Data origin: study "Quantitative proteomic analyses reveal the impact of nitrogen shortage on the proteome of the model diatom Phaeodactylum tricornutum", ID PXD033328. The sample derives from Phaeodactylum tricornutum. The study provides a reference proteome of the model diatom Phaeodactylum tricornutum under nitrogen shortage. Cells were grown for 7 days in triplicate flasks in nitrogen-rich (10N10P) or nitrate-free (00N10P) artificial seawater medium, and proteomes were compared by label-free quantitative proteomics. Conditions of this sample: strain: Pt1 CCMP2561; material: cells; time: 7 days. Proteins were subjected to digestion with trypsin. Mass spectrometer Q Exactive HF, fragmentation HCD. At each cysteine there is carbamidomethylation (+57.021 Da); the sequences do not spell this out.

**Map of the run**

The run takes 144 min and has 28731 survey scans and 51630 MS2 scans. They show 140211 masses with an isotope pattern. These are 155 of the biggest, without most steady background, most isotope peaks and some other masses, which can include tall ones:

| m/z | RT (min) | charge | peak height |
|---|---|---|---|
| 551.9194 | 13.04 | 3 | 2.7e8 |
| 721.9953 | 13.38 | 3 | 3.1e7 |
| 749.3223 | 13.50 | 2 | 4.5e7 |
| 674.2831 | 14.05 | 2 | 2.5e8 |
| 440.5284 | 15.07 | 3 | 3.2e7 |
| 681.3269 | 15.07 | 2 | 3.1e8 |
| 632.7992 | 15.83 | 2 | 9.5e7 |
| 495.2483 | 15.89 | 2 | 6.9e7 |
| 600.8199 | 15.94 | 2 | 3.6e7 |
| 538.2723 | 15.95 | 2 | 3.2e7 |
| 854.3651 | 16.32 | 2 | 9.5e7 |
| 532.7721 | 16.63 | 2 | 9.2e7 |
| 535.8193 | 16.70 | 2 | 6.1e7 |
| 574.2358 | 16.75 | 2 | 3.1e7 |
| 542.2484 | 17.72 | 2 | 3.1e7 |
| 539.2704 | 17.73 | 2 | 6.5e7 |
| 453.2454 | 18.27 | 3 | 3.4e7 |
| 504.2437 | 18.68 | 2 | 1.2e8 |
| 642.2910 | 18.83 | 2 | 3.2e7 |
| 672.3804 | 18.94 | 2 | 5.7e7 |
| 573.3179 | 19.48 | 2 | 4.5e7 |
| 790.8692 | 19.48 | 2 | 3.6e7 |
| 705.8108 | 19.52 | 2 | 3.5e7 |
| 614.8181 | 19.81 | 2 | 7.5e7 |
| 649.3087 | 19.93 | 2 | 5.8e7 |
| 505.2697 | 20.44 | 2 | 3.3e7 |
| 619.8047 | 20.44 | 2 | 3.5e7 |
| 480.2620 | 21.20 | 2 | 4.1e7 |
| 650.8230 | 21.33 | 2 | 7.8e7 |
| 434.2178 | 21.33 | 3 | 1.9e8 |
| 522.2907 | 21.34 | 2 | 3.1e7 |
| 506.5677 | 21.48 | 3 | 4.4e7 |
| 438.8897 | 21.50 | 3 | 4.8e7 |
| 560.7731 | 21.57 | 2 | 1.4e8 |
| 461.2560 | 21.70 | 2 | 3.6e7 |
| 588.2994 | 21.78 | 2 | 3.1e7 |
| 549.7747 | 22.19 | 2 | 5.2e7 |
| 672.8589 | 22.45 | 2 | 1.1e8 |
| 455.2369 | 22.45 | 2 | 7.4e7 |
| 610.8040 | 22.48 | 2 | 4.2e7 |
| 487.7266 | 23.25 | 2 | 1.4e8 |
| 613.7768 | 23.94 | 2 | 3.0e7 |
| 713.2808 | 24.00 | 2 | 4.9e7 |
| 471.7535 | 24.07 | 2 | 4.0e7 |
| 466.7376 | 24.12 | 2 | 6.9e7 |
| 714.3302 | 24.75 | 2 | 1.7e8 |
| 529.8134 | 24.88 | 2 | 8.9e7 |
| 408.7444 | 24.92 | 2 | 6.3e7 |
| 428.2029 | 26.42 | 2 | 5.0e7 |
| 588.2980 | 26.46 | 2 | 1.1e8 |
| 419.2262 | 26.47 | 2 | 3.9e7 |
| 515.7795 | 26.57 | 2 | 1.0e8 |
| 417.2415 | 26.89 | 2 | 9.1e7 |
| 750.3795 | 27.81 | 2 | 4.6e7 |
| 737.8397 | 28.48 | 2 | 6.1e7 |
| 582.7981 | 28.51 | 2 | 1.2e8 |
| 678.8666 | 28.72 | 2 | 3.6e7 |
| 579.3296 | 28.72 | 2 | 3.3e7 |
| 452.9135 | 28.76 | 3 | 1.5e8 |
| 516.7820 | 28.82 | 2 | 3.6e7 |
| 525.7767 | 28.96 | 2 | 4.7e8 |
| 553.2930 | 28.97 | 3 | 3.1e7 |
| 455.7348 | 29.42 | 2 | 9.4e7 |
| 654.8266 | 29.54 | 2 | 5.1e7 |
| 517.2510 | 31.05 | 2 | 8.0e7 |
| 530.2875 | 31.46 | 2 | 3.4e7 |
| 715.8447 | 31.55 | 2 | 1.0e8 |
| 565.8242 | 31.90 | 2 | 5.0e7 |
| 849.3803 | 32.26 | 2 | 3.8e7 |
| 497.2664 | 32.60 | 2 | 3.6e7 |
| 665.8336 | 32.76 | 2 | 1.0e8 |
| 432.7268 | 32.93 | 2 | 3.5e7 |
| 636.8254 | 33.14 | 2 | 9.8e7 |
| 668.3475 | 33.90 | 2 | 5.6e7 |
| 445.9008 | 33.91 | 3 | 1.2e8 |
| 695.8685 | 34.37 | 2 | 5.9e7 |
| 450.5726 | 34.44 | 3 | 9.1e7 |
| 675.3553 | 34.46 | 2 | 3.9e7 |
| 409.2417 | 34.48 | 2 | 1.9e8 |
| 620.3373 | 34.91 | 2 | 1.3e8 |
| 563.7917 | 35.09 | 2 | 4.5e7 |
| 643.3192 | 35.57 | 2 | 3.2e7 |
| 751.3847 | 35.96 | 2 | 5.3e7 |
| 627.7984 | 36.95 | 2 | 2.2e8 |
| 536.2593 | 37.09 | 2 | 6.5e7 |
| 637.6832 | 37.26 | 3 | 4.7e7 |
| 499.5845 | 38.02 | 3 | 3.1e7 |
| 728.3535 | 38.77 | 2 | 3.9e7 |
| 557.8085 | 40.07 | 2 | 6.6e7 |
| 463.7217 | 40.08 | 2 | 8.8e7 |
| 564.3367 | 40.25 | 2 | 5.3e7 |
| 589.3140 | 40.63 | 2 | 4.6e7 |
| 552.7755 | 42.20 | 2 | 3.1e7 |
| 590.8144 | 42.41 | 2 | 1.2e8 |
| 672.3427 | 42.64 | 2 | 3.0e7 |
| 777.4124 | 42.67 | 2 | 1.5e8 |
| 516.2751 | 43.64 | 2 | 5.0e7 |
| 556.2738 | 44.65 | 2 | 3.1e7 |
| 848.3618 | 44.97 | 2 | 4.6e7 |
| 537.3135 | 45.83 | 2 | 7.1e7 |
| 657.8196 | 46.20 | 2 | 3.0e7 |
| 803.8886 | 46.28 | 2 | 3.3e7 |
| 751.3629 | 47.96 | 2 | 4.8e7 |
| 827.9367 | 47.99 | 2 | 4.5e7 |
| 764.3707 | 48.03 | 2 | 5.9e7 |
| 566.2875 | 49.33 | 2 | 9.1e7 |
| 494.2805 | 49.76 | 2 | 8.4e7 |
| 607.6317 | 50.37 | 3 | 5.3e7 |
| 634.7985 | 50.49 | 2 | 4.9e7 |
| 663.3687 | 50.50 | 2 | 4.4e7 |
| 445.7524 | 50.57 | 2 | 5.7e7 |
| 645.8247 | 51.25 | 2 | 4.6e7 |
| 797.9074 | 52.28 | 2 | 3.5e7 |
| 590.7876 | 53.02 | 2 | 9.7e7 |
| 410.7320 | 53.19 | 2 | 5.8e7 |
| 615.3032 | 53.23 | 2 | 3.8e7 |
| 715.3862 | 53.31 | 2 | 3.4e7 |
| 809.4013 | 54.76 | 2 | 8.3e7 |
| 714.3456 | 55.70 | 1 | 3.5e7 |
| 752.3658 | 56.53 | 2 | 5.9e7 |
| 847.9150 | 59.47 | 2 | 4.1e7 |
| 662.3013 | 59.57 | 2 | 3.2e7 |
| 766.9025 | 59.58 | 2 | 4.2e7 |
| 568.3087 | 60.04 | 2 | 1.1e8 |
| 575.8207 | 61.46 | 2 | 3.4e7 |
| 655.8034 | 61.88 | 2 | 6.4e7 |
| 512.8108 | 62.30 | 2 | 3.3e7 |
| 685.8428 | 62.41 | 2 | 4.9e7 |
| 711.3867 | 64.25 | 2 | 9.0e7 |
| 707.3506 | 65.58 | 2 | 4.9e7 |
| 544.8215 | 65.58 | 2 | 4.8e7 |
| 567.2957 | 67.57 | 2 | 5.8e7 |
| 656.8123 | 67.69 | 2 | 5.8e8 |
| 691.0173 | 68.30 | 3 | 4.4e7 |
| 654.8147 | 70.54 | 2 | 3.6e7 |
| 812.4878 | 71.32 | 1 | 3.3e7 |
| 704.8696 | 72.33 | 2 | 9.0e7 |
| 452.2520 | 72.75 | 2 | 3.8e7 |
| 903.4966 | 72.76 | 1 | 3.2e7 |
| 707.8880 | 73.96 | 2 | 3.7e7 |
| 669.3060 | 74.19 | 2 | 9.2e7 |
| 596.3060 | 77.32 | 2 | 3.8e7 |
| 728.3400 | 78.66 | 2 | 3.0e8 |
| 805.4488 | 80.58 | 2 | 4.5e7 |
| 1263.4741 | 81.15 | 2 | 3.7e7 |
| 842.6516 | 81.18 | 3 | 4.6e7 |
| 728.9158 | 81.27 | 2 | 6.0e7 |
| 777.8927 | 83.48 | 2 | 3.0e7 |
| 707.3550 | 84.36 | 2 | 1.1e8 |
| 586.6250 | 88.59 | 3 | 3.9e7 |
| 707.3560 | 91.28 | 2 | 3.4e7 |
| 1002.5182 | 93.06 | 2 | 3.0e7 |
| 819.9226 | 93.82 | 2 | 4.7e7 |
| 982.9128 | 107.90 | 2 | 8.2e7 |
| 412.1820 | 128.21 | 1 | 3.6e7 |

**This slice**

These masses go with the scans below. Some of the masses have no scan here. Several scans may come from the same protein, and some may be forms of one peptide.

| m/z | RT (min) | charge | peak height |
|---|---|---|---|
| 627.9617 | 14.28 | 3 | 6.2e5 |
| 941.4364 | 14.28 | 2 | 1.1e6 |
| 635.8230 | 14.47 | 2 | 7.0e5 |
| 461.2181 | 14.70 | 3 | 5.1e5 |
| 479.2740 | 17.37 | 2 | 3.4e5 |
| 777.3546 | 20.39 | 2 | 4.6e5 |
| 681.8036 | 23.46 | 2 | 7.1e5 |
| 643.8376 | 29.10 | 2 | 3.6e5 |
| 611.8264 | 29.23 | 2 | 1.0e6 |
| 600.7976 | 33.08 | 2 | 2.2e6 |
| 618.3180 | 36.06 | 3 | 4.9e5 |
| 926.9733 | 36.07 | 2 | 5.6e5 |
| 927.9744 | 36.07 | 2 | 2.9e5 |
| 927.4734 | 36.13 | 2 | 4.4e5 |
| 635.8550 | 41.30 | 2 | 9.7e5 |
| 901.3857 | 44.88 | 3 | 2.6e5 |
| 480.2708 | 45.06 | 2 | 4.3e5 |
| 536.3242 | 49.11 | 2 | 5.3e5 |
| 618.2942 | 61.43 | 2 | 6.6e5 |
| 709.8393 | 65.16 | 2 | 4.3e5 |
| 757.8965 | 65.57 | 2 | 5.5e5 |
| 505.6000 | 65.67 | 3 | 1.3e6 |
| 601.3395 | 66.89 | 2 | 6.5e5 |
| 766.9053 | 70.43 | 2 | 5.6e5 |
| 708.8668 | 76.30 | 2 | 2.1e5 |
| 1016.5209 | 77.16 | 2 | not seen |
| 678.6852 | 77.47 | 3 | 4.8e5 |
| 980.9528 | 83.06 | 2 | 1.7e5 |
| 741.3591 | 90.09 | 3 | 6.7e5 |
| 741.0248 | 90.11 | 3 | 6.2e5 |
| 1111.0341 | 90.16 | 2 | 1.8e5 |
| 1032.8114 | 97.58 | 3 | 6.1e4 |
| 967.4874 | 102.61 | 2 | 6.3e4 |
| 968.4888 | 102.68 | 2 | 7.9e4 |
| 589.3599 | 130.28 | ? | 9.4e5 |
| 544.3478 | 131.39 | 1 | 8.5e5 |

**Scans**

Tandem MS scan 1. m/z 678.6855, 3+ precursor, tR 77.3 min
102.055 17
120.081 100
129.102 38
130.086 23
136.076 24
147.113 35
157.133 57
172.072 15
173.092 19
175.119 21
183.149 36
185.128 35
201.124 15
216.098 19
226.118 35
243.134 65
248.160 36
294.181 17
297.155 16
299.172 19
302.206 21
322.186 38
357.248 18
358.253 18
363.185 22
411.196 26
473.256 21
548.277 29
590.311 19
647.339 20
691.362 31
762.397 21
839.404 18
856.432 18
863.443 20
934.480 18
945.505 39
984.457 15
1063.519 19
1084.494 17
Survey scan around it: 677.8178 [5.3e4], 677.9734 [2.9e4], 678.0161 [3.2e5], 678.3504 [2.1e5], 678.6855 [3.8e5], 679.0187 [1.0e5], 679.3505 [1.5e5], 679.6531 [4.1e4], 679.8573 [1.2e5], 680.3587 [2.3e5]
Marked peaks:
147.113  y1+
248.160  y2+
363.185  y3+
590.311  y5+
691.362  y6+
762.397  y7+
863.443  y8+
934.480  y9+
1063.519  y10+
185.128  b2+
299.172  b3+
856.432  b8+
129.102  y1-H2O+
130.086  y1-NH3+
173.092  y3-H2O++
839.404  b8-NH3+
157.133  a2+
216.098  internal-TN
226.118  internal-PQ
243.134  internal-LE
297.155  internal-PQA
411.196  internal-NPQA
102.055  imm. E
120.081  imm. F
Candidates, best first:
- AINPQANFLEATATNIDTK at M+2 (prob. 0.99)
Protein: NADH:ubiquinone reductase (non-electrogenic) (PTTT1_LOCUS53510, A0A8J9TFD5)

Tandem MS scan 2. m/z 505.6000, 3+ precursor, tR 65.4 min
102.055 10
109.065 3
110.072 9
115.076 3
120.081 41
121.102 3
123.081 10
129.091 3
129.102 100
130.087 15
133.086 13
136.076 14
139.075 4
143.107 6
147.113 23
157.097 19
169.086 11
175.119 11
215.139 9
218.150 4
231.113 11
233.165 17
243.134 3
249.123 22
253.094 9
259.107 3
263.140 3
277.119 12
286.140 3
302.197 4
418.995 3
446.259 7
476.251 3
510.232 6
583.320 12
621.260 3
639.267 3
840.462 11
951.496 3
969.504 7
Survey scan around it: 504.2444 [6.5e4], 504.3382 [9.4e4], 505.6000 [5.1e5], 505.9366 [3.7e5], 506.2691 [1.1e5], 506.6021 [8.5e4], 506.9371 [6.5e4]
Marked peaks:
147.113  y1+
218.150  y2+
446.259  y4+
583.320  y5+
840.462  y8+
969.504  y9+
157.097  b2+
286.140  b3+
130.087  y1-NH3+
951.496  y9-H2O+
476.251  y9-H2O++
129.102  a2+
215.139  internal-LE-CO
243.134  internal-LE
249.123  internal-EF-CO
253.094  internal-HD
259.107  internal-EF-H2O
277.119  internal-EF
102.055  imm. E
110.072  imm. H
120.081  imm. F
Candidates, best first:
- GVEFLEGTVHDIAK (prob. 0.99)
Protein: NADH:ubiquinone reductase (non-electrogenic) (PTTT1_LOCUS53510, A0A8J9TFD5)

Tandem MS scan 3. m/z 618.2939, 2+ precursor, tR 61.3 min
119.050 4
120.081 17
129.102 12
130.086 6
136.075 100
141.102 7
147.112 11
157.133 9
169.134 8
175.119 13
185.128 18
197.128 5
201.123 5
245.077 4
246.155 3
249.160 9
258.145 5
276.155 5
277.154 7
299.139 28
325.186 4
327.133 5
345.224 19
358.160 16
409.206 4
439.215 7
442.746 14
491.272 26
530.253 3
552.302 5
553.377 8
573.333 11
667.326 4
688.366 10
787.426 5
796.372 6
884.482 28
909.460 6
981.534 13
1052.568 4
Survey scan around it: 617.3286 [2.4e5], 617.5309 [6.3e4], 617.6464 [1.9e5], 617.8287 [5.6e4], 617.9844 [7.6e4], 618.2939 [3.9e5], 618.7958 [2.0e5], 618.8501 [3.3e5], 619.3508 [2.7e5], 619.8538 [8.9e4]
Marked peaks:
147.112  y1+
276.155  y2+
439.215  y3+
552.302  y4+
667.326  y5+
796.372  y6+
909.460  y7+
327.133  b2+
129.102  y1-H2O+
130.086  y1-NH3+
258.145  y2-H2O+
299.139  a2+
358.160  internal-LED
136.075  imm. Y
Candidates, best first:
- YYLEDLYEK (prob. 0.99)
Protein: S1 motif domain-containing protein (PTTT1_LOCUS52902, A0A8J9X8M4)

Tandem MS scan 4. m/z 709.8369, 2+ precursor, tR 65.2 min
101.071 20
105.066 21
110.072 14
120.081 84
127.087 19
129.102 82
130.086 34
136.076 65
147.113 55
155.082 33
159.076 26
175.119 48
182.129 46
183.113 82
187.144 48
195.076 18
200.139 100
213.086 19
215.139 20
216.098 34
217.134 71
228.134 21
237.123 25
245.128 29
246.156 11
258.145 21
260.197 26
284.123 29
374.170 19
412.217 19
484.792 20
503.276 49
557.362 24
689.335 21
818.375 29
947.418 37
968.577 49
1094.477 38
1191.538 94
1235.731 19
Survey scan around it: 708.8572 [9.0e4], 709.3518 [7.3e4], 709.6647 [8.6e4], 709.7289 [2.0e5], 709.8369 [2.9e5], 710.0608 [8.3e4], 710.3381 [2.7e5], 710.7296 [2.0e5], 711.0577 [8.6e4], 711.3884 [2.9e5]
Marked peaks:
175.119  y1+
246.156  y2+
503.276  y4+
689.335  y6+
818.375  y7+
947.418  y8+
1094.477  y9+
1191.538  y10+
228.134  b2+
101.071  a1+
200.139  a2+
374.170  internal-PFE
120.081  imm. F
Candidates, best first:
- QVPFEEADAWAR (prob. 0.99)
Protein: Uncharacterized protein (Rab18, B7FWX9)
Probable second peptide in the scan: TGVFASEVTPGIPGEKPVTIK (3+, m/z 709.73): y1+ 147.113, b2+ 159.076, b3+ 258.145, y2+ 260.197, y5+ 557.362, y9+ 968.577, y12+ 1235.731

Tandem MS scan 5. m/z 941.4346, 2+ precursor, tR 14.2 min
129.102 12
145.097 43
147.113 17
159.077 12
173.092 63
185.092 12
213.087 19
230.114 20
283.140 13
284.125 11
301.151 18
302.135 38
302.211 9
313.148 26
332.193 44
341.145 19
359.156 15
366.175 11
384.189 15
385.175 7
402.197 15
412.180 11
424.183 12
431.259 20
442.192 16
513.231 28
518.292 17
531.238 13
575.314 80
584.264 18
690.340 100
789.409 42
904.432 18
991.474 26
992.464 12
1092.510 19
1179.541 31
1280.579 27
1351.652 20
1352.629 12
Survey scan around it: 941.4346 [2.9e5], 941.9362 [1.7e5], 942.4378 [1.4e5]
Marked peaks:
147.113  y1+
332.193  y3+
431.259  y4+
518.292  y5+
575.314  y6+
690.340  y7+
789.409  y8+
904.432  y9+
991.474  y10+
1092.510  y11+
1179.541  y12+
1280.579  y13+
1351.652  y14+
173.092  b2+
302.135  b3+
531.238  b6+
129.102  y1-H2O+
284.125  b3-H2O+
385.175  b4-H2O+
442.192  b5-H2O+
513.231  b6-H2O+
584.264  b7-H2O+
145.097  a2+
159.077  internal-TG
230.114  internal-TGA
301.151  internal-TGAA
359.156  internal-AETG
Candidates, best first:
- TAETGAATSTSDVN[Deamidated]GSVGQK (prob. 0.99)
Protein: NADH:ubiquinone reductase (non-electrogenic) (PTTT1_LOCUS53510, A0A8J9TFD5)

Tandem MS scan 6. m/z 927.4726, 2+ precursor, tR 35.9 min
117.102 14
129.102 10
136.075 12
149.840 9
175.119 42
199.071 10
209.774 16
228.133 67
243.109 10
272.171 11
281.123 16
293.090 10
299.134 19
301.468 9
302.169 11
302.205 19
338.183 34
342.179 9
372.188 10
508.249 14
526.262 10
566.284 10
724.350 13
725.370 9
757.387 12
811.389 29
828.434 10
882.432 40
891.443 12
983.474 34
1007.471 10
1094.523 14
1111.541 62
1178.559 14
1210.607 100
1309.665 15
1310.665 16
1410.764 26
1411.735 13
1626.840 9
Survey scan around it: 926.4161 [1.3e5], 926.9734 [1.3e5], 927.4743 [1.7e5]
Marked peaks:
175.119  y1+
338.183  y2+
566.284  y4+
724.350  y6+
811.389  y7+
882.432  y8+
983.474  y9+
1111.541  y10+
1210.607  y11+
1309.665  y12+
228.133  b2+
342.179  b3+
1094.523  y10-NH3+
526.262  b5-H2O+
725.370  b7-NH3+
243.109  internal-QN
302.169  internal-TTV
136.075  imm. Y
1310.665  y12+ isotope
Candidates, best first:
- VQNTTVVQTASGTVEYR at M+1 (prob. 0.99)
Protein: Uncharacterized protein (PHATRDRAFT_50043, B7GCQ8)

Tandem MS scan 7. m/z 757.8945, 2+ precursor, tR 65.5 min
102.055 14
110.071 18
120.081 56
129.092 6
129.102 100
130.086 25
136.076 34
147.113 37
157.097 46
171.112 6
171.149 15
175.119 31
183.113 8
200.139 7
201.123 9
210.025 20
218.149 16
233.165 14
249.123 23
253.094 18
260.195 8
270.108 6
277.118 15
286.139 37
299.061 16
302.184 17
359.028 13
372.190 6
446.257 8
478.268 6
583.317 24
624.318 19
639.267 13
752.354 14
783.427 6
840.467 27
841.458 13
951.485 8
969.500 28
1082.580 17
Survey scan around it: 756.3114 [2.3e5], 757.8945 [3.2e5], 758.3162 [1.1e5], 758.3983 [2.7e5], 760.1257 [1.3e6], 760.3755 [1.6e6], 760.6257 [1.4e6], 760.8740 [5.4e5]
The same neutral mass as scan 2, at another charge and at about the same time. Recurring here: scan 2's b2+, b3+, y1+, y2+, y4+, y5+, y8+ and y9+.
Marked peaks:
147.113  y1+
218.149  y2+
446.257  y4+
583.317  y5+
783.427  y7+
840.467  y8+
969.500  y9+
1082.580  y10+
157.097  b2+
286.139  b3+
130.086  y1-NH3+
200.139  y2-H2O+
201.123  y2-NH3+
951.485  y9-H2O+
129.102  a2+
249.123  internal-EF-CO
253.094  internal-HD
277.118  internal-EF
102.055  imm. E
110.071  imm. H
120.081  imm. F
Candidates, best first:
- GVEFLEGTVHDIAK (prob. 0.99)
Protein: NADH:ubiquinone reductase (non-electrogenic) (PTTT1_LOCUS53510, A0A8J9TFD5)

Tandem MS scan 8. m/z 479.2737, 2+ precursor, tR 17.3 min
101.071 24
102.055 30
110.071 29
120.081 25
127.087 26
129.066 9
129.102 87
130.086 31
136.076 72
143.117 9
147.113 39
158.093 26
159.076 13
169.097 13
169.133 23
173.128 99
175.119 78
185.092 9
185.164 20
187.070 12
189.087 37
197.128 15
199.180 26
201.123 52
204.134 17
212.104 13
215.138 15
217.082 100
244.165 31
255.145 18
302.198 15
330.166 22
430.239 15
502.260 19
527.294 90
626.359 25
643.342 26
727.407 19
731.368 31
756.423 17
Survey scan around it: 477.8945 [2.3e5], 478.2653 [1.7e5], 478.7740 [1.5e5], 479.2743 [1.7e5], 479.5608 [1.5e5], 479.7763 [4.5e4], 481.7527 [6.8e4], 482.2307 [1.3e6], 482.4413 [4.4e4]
Marked peaks:
175.119  y1+
502.260  y4+
731.368  y6+
158.093  y1-NH3+
255.145  y2-NH3+
199.180  a2+
101.071  imm. Q
102.055  imm. E
Candidates, best first:
- LLTQETPR (prob. 0.75)
Protein: EF-hand domain-containing protein (PTTT1_LOCUS10754, A0A8J9X4C5), if the peptide is right

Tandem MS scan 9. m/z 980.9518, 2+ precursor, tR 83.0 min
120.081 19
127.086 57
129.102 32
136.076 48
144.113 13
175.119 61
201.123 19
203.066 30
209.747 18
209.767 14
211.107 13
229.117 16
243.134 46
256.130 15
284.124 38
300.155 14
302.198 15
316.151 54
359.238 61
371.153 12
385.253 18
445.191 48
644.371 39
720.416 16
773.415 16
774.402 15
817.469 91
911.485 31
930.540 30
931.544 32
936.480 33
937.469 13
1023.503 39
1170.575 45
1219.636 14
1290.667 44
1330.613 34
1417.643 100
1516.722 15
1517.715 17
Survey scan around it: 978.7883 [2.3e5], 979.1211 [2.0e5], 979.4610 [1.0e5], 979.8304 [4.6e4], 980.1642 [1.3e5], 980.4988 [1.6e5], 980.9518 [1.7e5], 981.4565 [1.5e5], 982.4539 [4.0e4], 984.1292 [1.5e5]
Marked peaks:
175.119  y1+
359.238  y3+
644.371  y6+
773.415  y7+
936.480  y8+
1023.503  y9+
1170.575  y10+
1330.613  y11+
1417.643  y12+
1516.722  y13+
203.066  b2+
316.151  b3+
445.191  b4+
201.123  internal-DI-CO
229.117  internal-DI
243.134  internal-IE
300.155  internal-EGI
120.081  imm. F
136.076  imm. Y
1517.715  y13+ isotope
Candidates, best first:
- SDIEVSCFSYEGIDAIR (prob. 0.99)
Protein: S1 motif domain-containing protein (PTTT1_LOCUS52902, A0A8J9X8M4)

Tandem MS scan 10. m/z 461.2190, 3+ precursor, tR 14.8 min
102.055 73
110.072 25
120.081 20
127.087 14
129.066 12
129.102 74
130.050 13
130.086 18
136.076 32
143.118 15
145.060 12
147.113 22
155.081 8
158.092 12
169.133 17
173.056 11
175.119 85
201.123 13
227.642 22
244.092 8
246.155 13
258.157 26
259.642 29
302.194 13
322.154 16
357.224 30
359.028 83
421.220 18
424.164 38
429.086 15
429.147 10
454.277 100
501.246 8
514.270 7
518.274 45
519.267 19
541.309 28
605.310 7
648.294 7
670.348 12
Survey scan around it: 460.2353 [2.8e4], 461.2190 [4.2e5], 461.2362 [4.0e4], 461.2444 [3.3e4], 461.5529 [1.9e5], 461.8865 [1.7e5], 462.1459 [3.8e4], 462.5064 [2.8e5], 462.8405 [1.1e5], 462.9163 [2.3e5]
Marked peaks:
175.119  y1+
322.154  y2+
421.220  y3+
518.274  y4+
259.642  y4++
605.310  y5+
648.294  b5+
158.092  y1-NH3+
357.224  y3-CH4SO+
454.277  y4-CH4SO+
227.642  y4-CH4SO++
541.309  y5-CH4SO+
670.348  y6-CH4SO+
258.157  b2-H2O+
501.246  b4-H2O+
102.055  imm. E
120.081  imm. F
Candidates, best first:
- KFNEEESPVM[Oxidation]R (prob. 0.99)
Protein: Uncharacterized protein (PHATRDRAFT_49426, B7GAJ6)

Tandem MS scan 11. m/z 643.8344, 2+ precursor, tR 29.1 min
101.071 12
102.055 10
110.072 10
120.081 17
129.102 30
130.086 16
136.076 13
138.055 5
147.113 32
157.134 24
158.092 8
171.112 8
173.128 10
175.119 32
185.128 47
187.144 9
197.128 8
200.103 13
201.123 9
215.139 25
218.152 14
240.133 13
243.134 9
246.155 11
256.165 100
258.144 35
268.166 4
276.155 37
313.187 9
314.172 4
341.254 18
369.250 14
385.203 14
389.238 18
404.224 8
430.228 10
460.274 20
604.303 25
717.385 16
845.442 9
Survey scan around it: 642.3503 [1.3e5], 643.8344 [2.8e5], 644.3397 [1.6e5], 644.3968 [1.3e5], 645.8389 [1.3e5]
Marked peaks:
175.119  y1+
404.224  y3+
604.303  y5+
717.385  y6+
845.442  y7+
243.134  b2+
314.172  b3+
158.092  y1-NH3+
102.055  a1+
215.139  a2+
313.187  internal-LAQ
101.071  imm. Q
Candidates, best first:
- ELAQQIAEQTR (prob. 0.90)
Protein: ATP-dependent RNA helicase (PTTT1_LOCUS31719, A0A8J9X6I7)

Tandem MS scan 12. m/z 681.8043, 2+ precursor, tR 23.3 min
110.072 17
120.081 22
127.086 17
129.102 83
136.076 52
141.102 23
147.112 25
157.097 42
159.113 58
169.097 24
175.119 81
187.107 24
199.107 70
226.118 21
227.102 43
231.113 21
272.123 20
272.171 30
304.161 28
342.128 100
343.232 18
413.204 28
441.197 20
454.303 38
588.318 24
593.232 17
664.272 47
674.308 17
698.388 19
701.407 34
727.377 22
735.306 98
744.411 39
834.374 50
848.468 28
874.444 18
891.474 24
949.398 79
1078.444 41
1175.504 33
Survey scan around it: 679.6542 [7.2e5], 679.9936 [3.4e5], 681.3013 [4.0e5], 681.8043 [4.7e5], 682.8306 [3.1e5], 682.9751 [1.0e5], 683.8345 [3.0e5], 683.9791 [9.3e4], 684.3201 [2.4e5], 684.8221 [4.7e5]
Marked peaks:
175.119  y1+
304.161  y2+
593.232  y4+
664.272  y5+
735.306  y6+
834.374  y7+
949.398  y8+
1078.444  y9+
1175.504  y10+
187.107  b2+
413.204  b4+
169.097  b2-H2O+
159.113  a2+
199.107  internal-PE-CO
227.102  internal-PE
342.128  internal-PED
441.197  internal-PEDV
Candidates, best first:
- VSPEDVAACEER at M+1 (prob. 0.99)
Protein: S1 motif domain-containing protein (PTTT1_LOCUS52902, A0A8J9X8M4)

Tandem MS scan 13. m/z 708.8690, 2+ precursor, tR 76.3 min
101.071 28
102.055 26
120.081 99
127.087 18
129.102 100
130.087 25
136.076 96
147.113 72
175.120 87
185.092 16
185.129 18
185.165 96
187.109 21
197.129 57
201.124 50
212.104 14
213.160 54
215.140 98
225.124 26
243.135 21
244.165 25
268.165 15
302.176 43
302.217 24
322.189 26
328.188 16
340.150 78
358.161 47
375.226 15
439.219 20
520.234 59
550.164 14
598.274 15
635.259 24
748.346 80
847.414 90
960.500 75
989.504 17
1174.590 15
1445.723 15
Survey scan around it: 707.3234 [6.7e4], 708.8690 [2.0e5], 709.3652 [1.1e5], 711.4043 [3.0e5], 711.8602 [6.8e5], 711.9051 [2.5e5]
Marked peaks:
175.120  y1+
520.234  y4+
635.259  y5+
748.346  y6+
847.414  y7+
960.500  y8+
1174.590  y10+
243.135  b2+
358.161  b3+
225.124  b2-H2O+
340.150  b3-H2O+
439.219  b4-H2O+
102.055  a1+
215.140  a2+
185.165  internal-VL-CO
213.160  internal-VL
328.188  internal-LDV
Candidates, best first:
- ELDVLVLDETDR (prob. 0.90)
Protein: ATP-dependent RNA helicase (PTTT1_LOCUS31719, A0A8J9X6I7)

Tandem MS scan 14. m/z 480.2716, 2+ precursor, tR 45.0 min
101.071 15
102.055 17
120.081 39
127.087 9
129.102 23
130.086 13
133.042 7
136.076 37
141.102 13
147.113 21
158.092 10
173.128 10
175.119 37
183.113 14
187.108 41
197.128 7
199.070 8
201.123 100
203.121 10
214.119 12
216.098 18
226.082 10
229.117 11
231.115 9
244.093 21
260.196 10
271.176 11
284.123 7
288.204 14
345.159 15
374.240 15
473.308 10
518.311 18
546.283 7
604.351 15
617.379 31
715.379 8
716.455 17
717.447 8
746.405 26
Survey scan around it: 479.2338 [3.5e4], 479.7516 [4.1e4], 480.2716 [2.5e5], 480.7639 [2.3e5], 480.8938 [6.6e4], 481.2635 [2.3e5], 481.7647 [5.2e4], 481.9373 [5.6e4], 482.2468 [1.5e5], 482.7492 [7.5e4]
Marked peaks:
175.119  y1+
288.204  y2+
518.311  y4+
617.379  y5+
716.455  y6+
244.093  b2+
158.092  y1-NH3+
271.176  y2-NH3+
226.082  b2-H2O+
216.098  a2+
102.055  imm. E
Candidates, best first:
- NEVVMVLR (prob. 0.99)
Protein: S1 motif domain-containing protein (PTTT1_LOCUS52902, A0A8J9X8M4)

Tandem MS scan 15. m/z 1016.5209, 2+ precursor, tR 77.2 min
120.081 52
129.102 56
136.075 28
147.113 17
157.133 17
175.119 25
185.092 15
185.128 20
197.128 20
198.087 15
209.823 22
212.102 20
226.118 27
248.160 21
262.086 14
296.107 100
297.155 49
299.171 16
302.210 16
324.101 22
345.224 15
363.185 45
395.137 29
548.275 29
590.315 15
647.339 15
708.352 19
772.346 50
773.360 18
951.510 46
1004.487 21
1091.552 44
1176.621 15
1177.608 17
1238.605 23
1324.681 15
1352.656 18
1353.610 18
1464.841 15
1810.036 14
Marked peaks:
147.113  y1+
248.160  y2+
363.185  y3+
590.315  y5+
1176.621  y11+
185.128  b2+
299.171  b3+
129.102  y1-H2O+
951.510  b9-H2O+
157.133  a2+
297.155  internal-PQA
120.081  imm. F
Candidates, best first:
- AINPQANFLEATATNIDTK (prob. 0.90)
Protein: NADH:ubiquinone reductase (non-electrogenic) (PTTT1_LOCUS53510, A0A8J9TFD5)

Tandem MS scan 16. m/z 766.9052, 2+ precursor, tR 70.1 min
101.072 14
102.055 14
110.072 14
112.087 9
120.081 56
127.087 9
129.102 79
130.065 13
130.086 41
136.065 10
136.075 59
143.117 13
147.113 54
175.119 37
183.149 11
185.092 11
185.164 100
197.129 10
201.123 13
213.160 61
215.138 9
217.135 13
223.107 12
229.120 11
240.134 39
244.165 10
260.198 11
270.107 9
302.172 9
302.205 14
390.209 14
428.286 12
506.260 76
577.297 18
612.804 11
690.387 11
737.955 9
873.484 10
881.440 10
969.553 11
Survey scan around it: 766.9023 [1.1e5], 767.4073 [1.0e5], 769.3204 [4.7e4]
Marked peaks:
147.113  y1+
506.260  y4+
577.297  y5+
690.387  y6+
213.160  b2+
129.102  y1-H2O+
130.086  y1-NH3+
185.164  a2+
185.092  internal-SP
102.055  imm. E
120.081  imm. F
Candidates, best first:
- VIEASPM[Oxidation]VLAPFDK (prob. 0.75)
Protein: NADH:ubiquinone reductase (non-electrogenic) (PTTT1_LOCUS53510, A0A8J9TFD5), if the peptide is right

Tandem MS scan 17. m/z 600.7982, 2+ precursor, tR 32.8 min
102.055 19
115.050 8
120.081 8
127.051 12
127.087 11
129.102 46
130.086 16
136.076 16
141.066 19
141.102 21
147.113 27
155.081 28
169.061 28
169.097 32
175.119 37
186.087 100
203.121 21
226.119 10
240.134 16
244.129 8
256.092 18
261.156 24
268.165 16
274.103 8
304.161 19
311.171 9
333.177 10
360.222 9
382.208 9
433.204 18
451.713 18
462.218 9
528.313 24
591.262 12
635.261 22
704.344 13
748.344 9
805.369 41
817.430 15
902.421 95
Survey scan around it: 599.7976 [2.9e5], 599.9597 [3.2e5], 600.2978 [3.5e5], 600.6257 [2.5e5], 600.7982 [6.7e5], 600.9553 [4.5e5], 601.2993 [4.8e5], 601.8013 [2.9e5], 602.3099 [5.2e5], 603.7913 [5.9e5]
Marked peaks:
175.119  y1+
304.161  y2+
433.204  y3+
635.261  y5+
748.344  y6+
805.369  y7+
902.421  y8+
451.713  y8++
186.087  b2+
169.061  b2-NH3+
127.087  internal-PG-CO
155.081  internal-PG
268.165  internal-LPG
382.208  internal-NLPG
102.055  imm. E
Candidates, best first:
- ANLPGLSDEER (prob. 0.99)
Protein: NADH:ubiquinone reductase (non-electrogenic) (PTTT1_LOCUS53510, A0A8J9TFD5)

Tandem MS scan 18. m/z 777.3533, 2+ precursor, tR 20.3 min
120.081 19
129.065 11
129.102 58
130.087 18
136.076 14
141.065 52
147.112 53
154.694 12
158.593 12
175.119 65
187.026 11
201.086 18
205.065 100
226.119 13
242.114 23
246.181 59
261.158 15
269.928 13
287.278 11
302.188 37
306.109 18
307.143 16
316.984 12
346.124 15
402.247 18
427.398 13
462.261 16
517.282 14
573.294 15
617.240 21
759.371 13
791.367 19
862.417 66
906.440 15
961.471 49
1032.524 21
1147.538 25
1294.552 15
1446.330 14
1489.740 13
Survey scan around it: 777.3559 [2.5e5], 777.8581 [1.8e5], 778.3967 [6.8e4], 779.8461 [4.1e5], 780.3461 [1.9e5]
Marked peaks:
147.112  y1+
246.181  y2+
462.261  y4+
791.367  y7+
862.417  y8+
961.471  y9+
1032.524  y10+
1147.538  y11+
205.065  b2+
306.109  b3+
129.102  y1-H2O+
130.087  y1-NH3+
573.294  y5-H2O+
141.065  b2-CH4SO+
242.114  b3-CH4SO+
201.086  internal-AE
346.124  internal-ETD
Candidates, best first:
- M[Oxidation]GTTDAVAAEETDVK (prob. 0.99)
Protein: NADH:ubiquinone reductase (non-electrogenic) (PTTT1_LOCUS53510, A0A8J9TFD5)

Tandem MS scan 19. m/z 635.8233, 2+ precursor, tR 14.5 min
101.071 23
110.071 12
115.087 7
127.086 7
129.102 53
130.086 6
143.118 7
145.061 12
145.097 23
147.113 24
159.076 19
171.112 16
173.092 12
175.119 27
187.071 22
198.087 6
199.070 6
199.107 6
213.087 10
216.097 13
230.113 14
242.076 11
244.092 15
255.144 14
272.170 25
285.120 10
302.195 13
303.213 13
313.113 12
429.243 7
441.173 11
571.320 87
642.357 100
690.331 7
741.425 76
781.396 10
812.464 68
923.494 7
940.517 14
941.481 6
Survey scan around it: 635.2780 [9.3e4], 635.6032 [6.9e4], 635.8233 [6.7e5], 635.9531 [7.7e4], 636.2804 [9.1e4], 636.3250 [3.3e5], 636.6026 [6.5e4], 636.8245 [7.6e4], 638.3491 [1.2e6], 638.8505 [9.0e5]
Marked peaks:
175.119  y1+
272.170  y2+
571.320  y5+
642.357  y6+
741.425  y7+
812.464  y8+
940.517  y9+
187.071  b2+
244.092  b3+
255.144  y2-NH3+
923.494  y9-NH3+
313.113  b4-H2O+
441.173  b5-H2O+
159.076  a2+
216.097  a3+
143.118  internal-AV-CO
145.061  internal-GS
171.112  internal-AV
199.107  internal-PT
101.071  imm. Q
Candidates, best first:
- ADGSQAVAPTTPR (prob. 0.99)
Protein: Uncharacterized protein (PHATRDRAFT_50043, B7GCQ8)

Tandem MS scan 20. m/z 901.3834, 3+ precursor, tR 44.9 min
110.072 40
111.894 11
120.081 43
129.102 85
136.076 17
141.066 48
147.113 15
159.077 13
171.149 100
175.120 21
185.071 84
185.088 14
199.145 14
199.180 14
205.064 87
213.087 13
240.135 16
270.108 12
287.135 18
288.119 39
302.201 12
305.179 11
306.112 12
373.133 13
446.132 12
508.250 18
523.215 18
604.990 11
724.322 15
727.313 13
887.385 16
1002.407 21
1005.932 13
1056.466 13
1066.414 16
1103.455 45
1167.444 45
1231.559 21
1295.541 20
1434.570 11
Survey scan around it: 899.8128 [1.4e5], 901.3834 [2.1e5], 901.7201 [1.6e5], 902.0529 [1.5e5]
Compared with scan 18, this peptide measures about 1148.44 Da heavier. The peaks in common include that scan's b2+ and b3+. Shifted by that mass: scan 18's y1+ to 1295.541 (y10+ here).
Marked peaks:
175.120  y1+
1066.414  y8+
1295.541  y10+
1005.932  y17++
205.064  b2+
306.112  b3+
508.250  y4-CH4SO+
724.322  y6-CH4SO+
887.385  y7-CH4SO+
1231.559  y10-CH4SO+
141.066  b2-CH4SO+
270.108  internal-TDA-H2O
288.119  internal-TDA
136.076  imm. Y
Candidates, best first:
- M[Oxidation]GTTDAVAAEETDVKTDYTDM[Oxidation]YSR (prob. 0.85)
Protein: NADH:ubiquinone reductase (non-electrogenic) (PTTT1_LOCUS53510, A0A8J9TFD5)

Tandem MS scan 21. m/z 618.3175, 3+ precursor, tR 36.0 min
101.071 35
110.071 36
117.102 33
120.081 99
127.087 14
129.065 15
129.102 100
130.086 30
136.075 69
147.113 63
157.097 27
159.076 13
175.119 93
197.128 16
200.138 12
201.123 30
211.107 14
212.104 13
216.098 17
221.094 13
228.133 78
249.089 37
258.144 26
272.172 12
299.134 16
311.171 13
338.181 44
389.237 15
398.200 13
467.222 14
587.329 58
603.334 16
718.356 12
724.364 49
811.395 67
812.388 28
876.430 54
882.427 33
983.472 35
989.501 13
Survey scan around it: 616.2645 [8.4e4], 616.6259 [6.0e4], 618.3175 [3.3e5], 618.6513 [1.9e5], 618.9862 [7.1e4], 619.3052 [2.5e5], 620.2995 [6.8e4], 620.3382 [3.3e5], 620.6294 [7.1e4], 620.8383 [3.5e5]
Marked peaks:
175.119  y1+
338.181  y2+
467.222  y3+
724.364  y6+
811.395  y7+
882.427  y8+
983.472  y9+
228.133  b2+
211.107  b2-NH3+
200.138  a2+
216.098  internal-ASG
258.144  internal-GTV
101.071  imm. Q
136.075  imm. Y
Candidates, best first:
- VQNTTVVQTASGTVEYR (prob. 0.99)
Protein: Uncharacterized protein (PHATRDRAFT_50043, B7GCQ8)

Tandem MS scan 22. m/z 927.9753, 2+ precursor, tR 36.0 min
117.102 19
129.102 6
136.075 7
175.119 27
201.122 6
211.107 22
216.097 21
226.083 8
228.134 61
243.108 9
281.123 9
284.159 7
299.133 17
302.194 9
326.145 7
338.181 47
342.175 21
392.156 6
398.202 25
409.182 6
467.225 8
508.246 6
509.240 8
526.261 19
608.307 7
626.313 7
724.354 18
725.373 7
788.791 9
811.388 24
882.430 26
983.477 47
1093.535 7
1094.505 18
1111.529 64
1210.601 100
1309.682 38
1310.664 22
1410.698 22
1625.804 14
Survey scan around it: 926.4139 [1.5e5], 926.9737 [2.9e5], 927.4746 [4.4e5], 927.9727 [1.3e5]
Marked peaks:
175.119  y1+
338.181  y2+
467.225  y3+
724.354  y6+
811.388  y7+
882.430  y8+
983.477  y9+
1111.529  y10+
1210.601  y11+
1309.682  y12+
1625.804  y15+
228.134  b2+
342.175  b3+
1093.535  y10-H2O+
1094.505  y10-NH3+
211.107  b2-NH3+
526.261  b5-H2O+
626.313  b6-NH3+
725.373  b7-NH3+
201.122  internal-TV
216.097  internal-NT
243.108  internal-QN
136.075  imm. Y
Candidates, best first:
- VQNTTVVQTASGTVEYR at M+2 (prob. 0.99)
Protein: Uncharacterized protein (PHATRDRAFT_50043, B7GCQ8)

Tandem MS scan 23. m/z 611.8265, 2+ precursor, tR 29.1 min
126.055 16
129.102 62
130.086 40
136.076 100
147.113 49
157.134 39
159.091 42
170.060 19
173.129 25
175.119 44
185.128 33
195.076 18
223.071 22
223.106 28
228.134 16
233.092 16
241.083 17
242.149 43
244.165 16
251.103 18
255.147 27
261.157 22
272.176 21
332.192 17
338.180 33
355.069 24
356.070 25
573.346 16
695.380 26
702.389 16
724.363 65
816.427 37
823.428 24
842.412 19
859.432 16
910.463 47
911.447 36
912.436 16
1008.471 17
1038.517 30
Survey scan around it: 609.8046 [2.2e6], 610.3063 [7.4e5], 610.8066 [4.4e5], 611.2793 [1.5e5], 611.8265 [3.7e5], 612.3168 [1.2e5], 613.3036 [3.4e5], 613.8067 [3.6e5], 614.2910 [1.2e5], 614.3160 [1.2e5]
Marked peaks:
175.119  y1+
338.180  y2+
724.363  y6+
823.428  y7+
910.463  y8+
1038.517  y10+
185.128  b2+
242.149  b3+
157.134  a2+
136.076  imm. Y
Candidates, best first:
- LAGASVGTVEYR (prob. 0.99)
Protein: NADH:ubiquinone reductase (non-electrogenic) (PTTT1_LOCUS53510, A0A8J9TFD5)

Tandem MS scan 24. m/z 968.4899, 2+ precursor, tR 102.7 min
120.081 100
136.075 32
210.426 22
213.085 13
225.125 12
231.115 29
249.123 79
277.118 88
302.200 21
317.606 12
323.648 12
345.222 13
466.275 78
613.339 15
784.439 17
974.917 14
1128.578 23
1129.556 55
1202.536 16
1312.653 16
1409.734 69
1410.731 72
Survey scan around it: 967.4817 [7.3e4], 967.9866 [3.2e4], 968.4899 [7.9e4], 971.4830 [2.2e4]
Marked peaks:
466.275  y4+
613.339  y5+
1128.578  y10+
1409.734  y13+
277.118  b2+
249.123  a2+
120.081  imm. F
1410.731  y13+ isotope
Candidates, best first:
- FEFTPALTEDGIFPPPR at M+2 (prob. 0.90)
Protein: NADH:ubiquinone reductase (non-electrogenic) (PTTT1_LOCUS53510, A0A8J9TFD5)

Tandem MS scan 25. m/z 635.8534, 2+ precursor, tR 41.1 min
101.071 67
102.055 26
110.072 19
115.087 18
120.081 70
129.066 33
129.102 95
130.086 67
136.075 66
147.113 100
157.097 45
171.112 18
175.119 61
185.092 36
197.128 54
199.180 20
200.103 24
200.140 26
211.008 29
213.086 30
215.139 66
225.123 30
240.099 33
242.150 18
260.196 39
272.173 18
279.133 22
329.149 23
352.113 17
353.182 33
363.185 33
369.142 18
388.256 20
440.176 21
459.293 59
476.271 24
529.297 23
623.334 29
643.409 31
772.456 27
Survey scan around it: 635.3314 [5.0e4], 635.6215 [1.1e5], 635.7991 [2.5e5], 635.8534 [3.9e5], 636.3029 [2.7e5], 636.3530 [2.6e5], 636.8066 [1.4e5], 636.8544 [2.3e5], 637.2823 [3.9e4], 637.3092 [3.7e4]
Marked peaks:
147.113  y1+
260.196  y2+
388.256  y3+
459.293  y4+
643.409  y6+
772.456  y7+
129.102  y1-H2O+
130.086  y1-NH3+
225.123  b2-H2O+
353.182  b3-H2O+
102.055  a1+
215.139  a2+
101.071  imm. Q
Candidates, best first:
- ELQQEAIAQLK (prob. 0.99)
Protein: NADH:ubiquinone reductase (non-electrogenic) (PTTT1_LOCUS53510, A0A8J9TFD5)

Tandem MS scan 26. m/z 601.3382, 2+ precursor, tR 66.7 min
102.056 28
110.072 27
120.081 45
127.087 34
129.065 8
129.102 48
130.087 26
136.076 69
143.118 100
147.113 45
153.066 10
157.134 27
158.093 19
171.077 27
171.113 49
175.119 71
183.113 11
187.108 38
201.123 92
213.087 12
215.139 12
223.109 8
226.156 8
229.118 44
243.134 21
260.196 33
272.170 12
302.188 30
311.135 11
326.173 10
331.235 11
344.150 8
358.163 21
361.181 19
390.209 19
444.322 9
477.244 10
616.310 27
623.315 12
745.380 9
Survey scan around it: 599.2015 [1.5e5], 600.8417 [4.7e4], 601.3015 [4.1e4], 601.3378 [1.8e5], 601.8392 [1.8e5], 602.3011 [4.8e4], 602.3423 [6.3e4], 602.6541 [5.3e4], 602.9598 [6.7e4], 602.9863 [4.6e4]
Marked peaks:
147.113  y1+
260.196  y2+
331.235  y3+
444.322  y4+
171.113  b2+
129.102  y1-H2O+
130.087  y1-NH3+
143.118  a2+
358.163  internal-LED
102.056  imm. E
Candidates, best first:
- AVETLEDLALK (prob. 0.99)
Protein: Amidohydrolase-related domain-containing protein (PTTT1_LOCUS25956, A0A8J9S6C4)

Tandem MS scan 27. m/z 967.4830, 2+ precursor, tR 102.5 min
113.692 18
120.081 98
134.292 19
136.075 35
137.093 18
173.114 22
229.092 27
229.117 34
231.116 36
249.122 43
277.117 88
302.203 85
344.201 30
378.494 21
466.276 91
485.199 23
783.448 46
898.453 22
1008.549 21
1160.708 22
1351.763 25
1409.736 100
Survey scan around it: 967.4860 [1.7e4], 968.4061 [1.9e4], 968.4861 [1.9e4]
Marked peaks:
466.276  y4+
783.448  y7+
1409.736  y13+
277.117  b2+
249.122  a2+
120.081  imm. F
Candidates, best first:
- FEFTPALTEDGIFPPPR (prob. 0.80)
Protein: NADH:ubiquinone reductase (non-electrogenic) (PTTT1_LOCUS53510, A0A8J9TFD5), if the peptide is right

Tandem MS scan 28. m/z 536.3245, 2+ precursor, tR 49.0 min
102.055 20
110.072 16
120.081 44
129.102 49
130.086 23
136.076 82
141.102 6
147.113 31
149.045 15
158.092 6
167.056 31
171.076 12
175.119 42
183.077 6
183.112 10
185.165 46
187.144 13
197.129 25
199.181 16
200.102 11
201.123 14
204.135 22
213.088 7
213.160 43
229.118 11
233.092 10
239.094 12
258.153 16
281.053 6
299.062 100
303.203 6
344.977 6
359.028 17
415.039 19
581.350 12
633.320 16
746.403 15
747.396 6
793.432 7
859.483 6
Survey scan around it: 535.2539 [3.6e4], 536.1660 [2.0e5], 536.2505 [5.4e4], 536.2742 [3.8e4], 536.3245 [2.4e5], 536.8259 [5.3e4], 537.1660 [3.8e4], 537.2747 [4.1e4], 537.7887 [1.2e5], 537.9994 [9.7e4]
Marked peaks:
147.113  y1+
204.135  y2+
303.203  y3+
633.320  y7+
746.403  y8+
859.483  y9+
213.160  b2+
129.102  y1-H2O+
130.086  y1-NH3+
185.165  a2+
Candidates, best first:
- VLIIGDASVGK (prob. 0.99)
Protein: Uncharacterized protein (Rab18, B7FWX9)

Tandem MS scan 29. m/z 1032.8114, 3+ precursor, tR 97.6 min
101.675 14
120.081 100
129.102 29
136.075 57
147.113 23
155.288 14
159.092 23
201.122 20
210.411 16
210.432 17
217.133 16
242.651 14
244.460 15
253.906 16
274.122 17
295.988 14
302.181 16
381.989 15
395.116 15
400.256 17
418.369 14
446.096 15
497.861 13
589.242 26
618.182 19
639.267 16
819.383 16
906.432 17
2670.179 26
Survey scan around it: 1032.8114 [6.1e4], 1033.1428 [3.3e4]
Marked peaks: none
Candidates, best first: unidentified

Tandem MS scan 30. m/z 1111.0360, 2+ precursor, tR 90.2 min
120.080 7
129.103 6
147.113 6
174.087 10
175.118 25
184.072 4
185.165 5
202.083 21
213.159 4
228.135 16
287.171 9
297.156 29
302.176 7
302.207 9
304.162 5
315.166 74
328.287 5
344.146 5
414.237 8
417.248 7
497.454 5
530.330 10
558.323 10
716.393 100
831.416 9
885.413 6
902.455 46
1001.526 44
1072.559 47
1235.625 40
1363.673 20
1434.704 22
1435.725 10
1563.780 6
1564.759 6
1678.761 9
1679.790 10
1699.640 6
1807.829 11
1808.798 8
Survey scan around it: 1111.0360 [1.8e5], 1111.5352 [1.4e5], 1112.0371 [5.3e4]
Marked peaks:
175.118  y1+
304.162  y2+
417.248  y3+
530.330  y4+
716.393  y6+
831.416  y7+
902.455  y8+
1001.526  y9+
1072.559  y10+
1235.625  y11+
1363.673  y12+
1434.704  y13+
1563.780  y14+
1807.829  y16+
202.083  b2+
315.166  b3+
414.237  b4+
184.072  b2-H2O+
297.156  b3-H2O+
174.087  a2+
287.171  a3+
185.165  internal-LV-CO
213.159  internal-LV
344.146  internal-VED
Candidates, best first:
- NSLVEDEAQYAVADGELLER (prob. 0.99)
Protein: NADH:ubiquinone reductase (non-electrogenic) (PTTT1_LOCUS53510, A0A8J9TFD5)

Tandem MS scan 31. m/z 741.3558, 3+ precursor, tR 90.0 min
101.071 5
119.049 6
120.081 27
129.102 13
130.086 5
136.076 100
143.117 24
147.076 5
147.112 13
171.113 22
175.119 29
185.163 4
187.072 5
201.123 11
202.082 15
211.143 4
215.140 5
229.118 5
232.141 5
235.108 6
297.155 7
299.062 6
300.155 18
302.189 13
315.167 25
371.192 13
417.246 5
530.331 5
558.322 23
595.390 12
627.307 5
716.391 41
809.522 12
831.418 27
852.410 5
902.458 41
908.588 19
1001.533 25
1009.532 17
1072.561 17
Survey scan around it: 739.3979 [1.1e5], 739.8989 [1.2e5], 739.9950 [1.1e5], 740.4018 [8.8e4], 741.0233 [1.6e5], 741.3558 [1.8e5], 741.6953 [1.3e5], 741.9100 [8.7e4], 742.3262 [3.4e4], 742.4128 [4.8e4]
Marked peaks:
175.119  y1+
417.246  y3+
530.331  y4+
716.391  y6+
831.418  y7+
902.458  y8+
1001.533  y9+
1072.561  y10+
202.082  b2+
315.167  b3+
297.155  b3-H2O+
143.117  internal-AV-CO
171.113  internal-AV
187.072  internal-AD
201.123  internal-SL
229.118  internal-VE
235.108  internal-YA
300.155  internal-GEL
101.071  imm. Q
136.076  imm. Y
Candidates, best first:
- NSLVEDEAQYAVADGELLER at M+1 (prob. 0.80)
- NSLVEDEAQ[Deamidated]YAVADGELLER (prob. 0.20)
The extra dalton could be deamidation or an isotope peak.
Protein: NADH:ubiquinone reductase (non-electrogenic) (PTTT1_LOCUS53510, A0A8J9TFD5)

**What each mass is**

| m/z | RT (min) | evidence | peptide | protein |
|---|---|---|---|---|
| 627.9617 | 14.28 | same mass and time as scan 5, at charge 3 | TAETGAATSTSDVN[Deamidated]GSVGQK | NADH:ubiquinone reductase (non-electrogenic) (A0A8J9TFD5) |
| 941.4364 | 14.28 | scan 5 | TAETGAATSTSDVN[Deamidated]GSVGQK | NADH:ubiquinone reductase (non-electrogenic) (A0A8J9TFD5) |
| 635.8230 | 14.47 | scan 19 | ADGSQAVAPTTPR | Uncharacterized protein (B7GCQ8) |
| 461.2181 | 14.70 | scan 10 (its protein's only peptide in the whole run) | KFNEEESPVM[Oxidation]R | Uncharacterized protein (B7GAJ6) (rests on one peptide) |
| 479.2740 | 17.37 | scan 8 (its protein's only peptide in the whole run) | LLTQETPR (uncertain) | EF-hand domain-containing protein (A0A8J9X4C5), if the peptide is right (rests on one peptide) |
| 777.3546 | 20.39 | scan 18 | M[Oxidation]GTTDAVAAEETDVK | NADH:ubiquinone reductase (non-electrogenic) (A0A8J9TFD5) |
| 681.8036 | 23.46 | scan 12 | VSPEDVAACEER at M+1 | S1 motif domain-containing protein (A0A8J9X8M4) |
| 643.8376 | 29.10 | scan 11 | ELAQQIAEQTR | ATP-dependent RNA helicase (A0A8J9X6I7) |
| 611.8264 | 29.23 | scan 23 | LAGASVGTVEYR | NADH:ubiquinone reductase (non-electrogenic) (A0A8J9TFD5) |
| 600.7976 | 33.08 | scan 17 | ANLPGLSDEER | NADH:ubiquinone reductase (non-electrogenic) (A0A8J9TFD5) |
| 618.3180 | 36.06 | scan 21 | VQNTTVVQTASGTVEYR | Uncharacterized protein (B7GCQ8) |
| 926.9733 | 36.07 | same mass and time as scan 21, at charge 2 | VQNTTVVQTASGTVEYR | Uncharacterized protein (B7GCQ8) |
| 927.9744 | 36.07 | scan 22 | VQNTTVVQTASGTVEYR at M+2 | Uncharacterized protein (B7GCQ8) |
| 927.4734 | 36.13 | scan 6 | VQNTTVVQTASGTVEYR at M+1 | Uncharacterized protein (B7GCQ8) |
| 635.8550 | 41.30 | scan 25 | ELQQEAIAQLK | NADH:ubiquinone reductase (non-electrogenic) (A0A8J9TFD5) |
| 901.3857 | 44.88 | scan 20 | M[Oxidation]GTTDAVAAEETDVKTDYTDM[Oxidation]YSR | NADH:ubiquinone reductase (non-electrogenic) (A0A8J9TFD5) |
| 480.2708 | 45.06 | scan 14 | NEVVMVLR | S1 motif domain-containing protein (A0A8J9X8M4) |
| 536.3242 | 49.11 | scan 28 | VLIIGDASVGK | Rab18 |
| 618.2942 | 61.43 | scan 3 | YYLEDLYEK | S1 motif domain-containing protein (A0A8J9X8M4) |
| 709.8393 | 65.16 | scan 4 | QVPFEEADAWAR | Rab18 |
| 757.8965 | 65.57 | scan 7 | GVEFLEGTVHDIAK | NADH:ubiquinone reductase (non-electrogenic) (A0A8J9TFD5) |
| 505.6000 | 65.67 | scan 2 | GVEFLEGTVHDIAK | NADH:ubiquinone reductase (non-electrogenic) (A0A8J9TFD5) |
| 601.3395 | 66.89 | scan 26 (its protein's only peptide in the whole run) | AVETLEDLALK | Amidohydrolase-related domain-containing protein (A0A8J9S6C4) (rests on one peptide) |
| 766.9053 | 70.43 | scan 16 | VIEASPM[Oxidation]VLAPFDK (uncertain) | NADH:ubiquinone reductase (non-electrogenic) (A0A8J9TFD5), if the peptide is right |
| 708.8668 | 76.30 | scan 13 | ELDVLVLDETDR | ATP-dependent RNA helicase (A0A8J9X6I7) |
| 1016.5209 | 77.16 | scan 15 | AINPQANFLEATATNIDTK | NADH:ubiquinone reductase (non-electrogenic) (A0A8J9TFD5) |
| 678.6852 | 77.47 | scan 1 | AINPQANFLEATATNIDTK at M+2 | NADH:ubiquinone reductase (non-electrogenic) (A0A8J9TFD5) |
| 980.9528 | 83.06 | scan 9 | SDIEVSCFSYEGIDAIR | S1 motif domain-containing protein (A0A8J9X8M4) |
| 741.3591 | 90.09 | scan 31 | NSLVEDEAQYAVADGELLER at M+1 (uncertain) | NADH:ubiquinone reductase (non-electrogenic) (A0A8J9TFD5) |
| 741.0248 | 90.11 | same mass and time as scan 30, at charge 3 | NSLVEDEAQYAVADGELLER | NADH:ubiquinone reductase (non-electrogenic) (A0A8J9TFD5) |
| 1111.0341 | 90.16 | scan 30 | NSLVEDEAQYAVADGELLER | NADH:ubiquinone reductase (non-electrogenic) (A0A8J9TFD5) |
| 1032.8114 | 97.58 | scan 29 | unassigned | - |
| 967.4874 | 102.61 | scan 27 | FEFTPALTEDGIFPPPR (uncertain) | NADH:ubiquinone reductase (non-electrogenic) (A0A8J9TFD5), if the peptide is right |
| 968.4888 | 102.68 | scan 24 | FEFTPALTEDGIFPPPR at M+2 | NADH:ubiquinone reductase (non-electrogenic) (A0A8J9TFD5) |
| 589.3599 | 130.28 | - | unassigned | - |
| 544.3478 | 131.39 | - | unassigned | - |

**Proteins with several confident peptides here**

- Scans 1, 2, 5, 7, 15, 17, 18, 20, 23, 24, 25, 30 and 31: 10 peptides of NADH:ubiquinone reductase (non-electrogenic) (PTTT1_LOCUS53510, A0A8J9TFD5). These scans cover residues 75-118, 136-149, 154-173, 214-225, 233-251, 322-332, 391-401 and 536-552 of its 654 residues. Scans 16 and 27 may belong here too.
- Scans 3, 9, 12 and 14: 4 peptides of S1 motif domain-containing protein (PTTT1_LOCUS52902, A0A8J9X8M4). These scans cover residues 84-91, 106-117, 137-145 and 205-221 of its 320 residues.
- Scans 4 and 28: 2 peptides of Uncharacterized protein (Rab18, B7FWX9). These scans cover residues 17-27 and 137-148 of its 213 residues.
- Scans 6, 19, 21 and 22: 2 peptides of Uncharacterized protein (PHATRDRAFT_50043, B7GCQ8). These scans cover residues 288-300 and 313-329 of its 391 residues.
- Scans 11 and 13: 2 peptides of ATP-dependent RNA helicase (PTTT1_LOCUS31719, A0A8J9X6I7). These scans cover residues 68-78 and 140-151 of its 475 residues.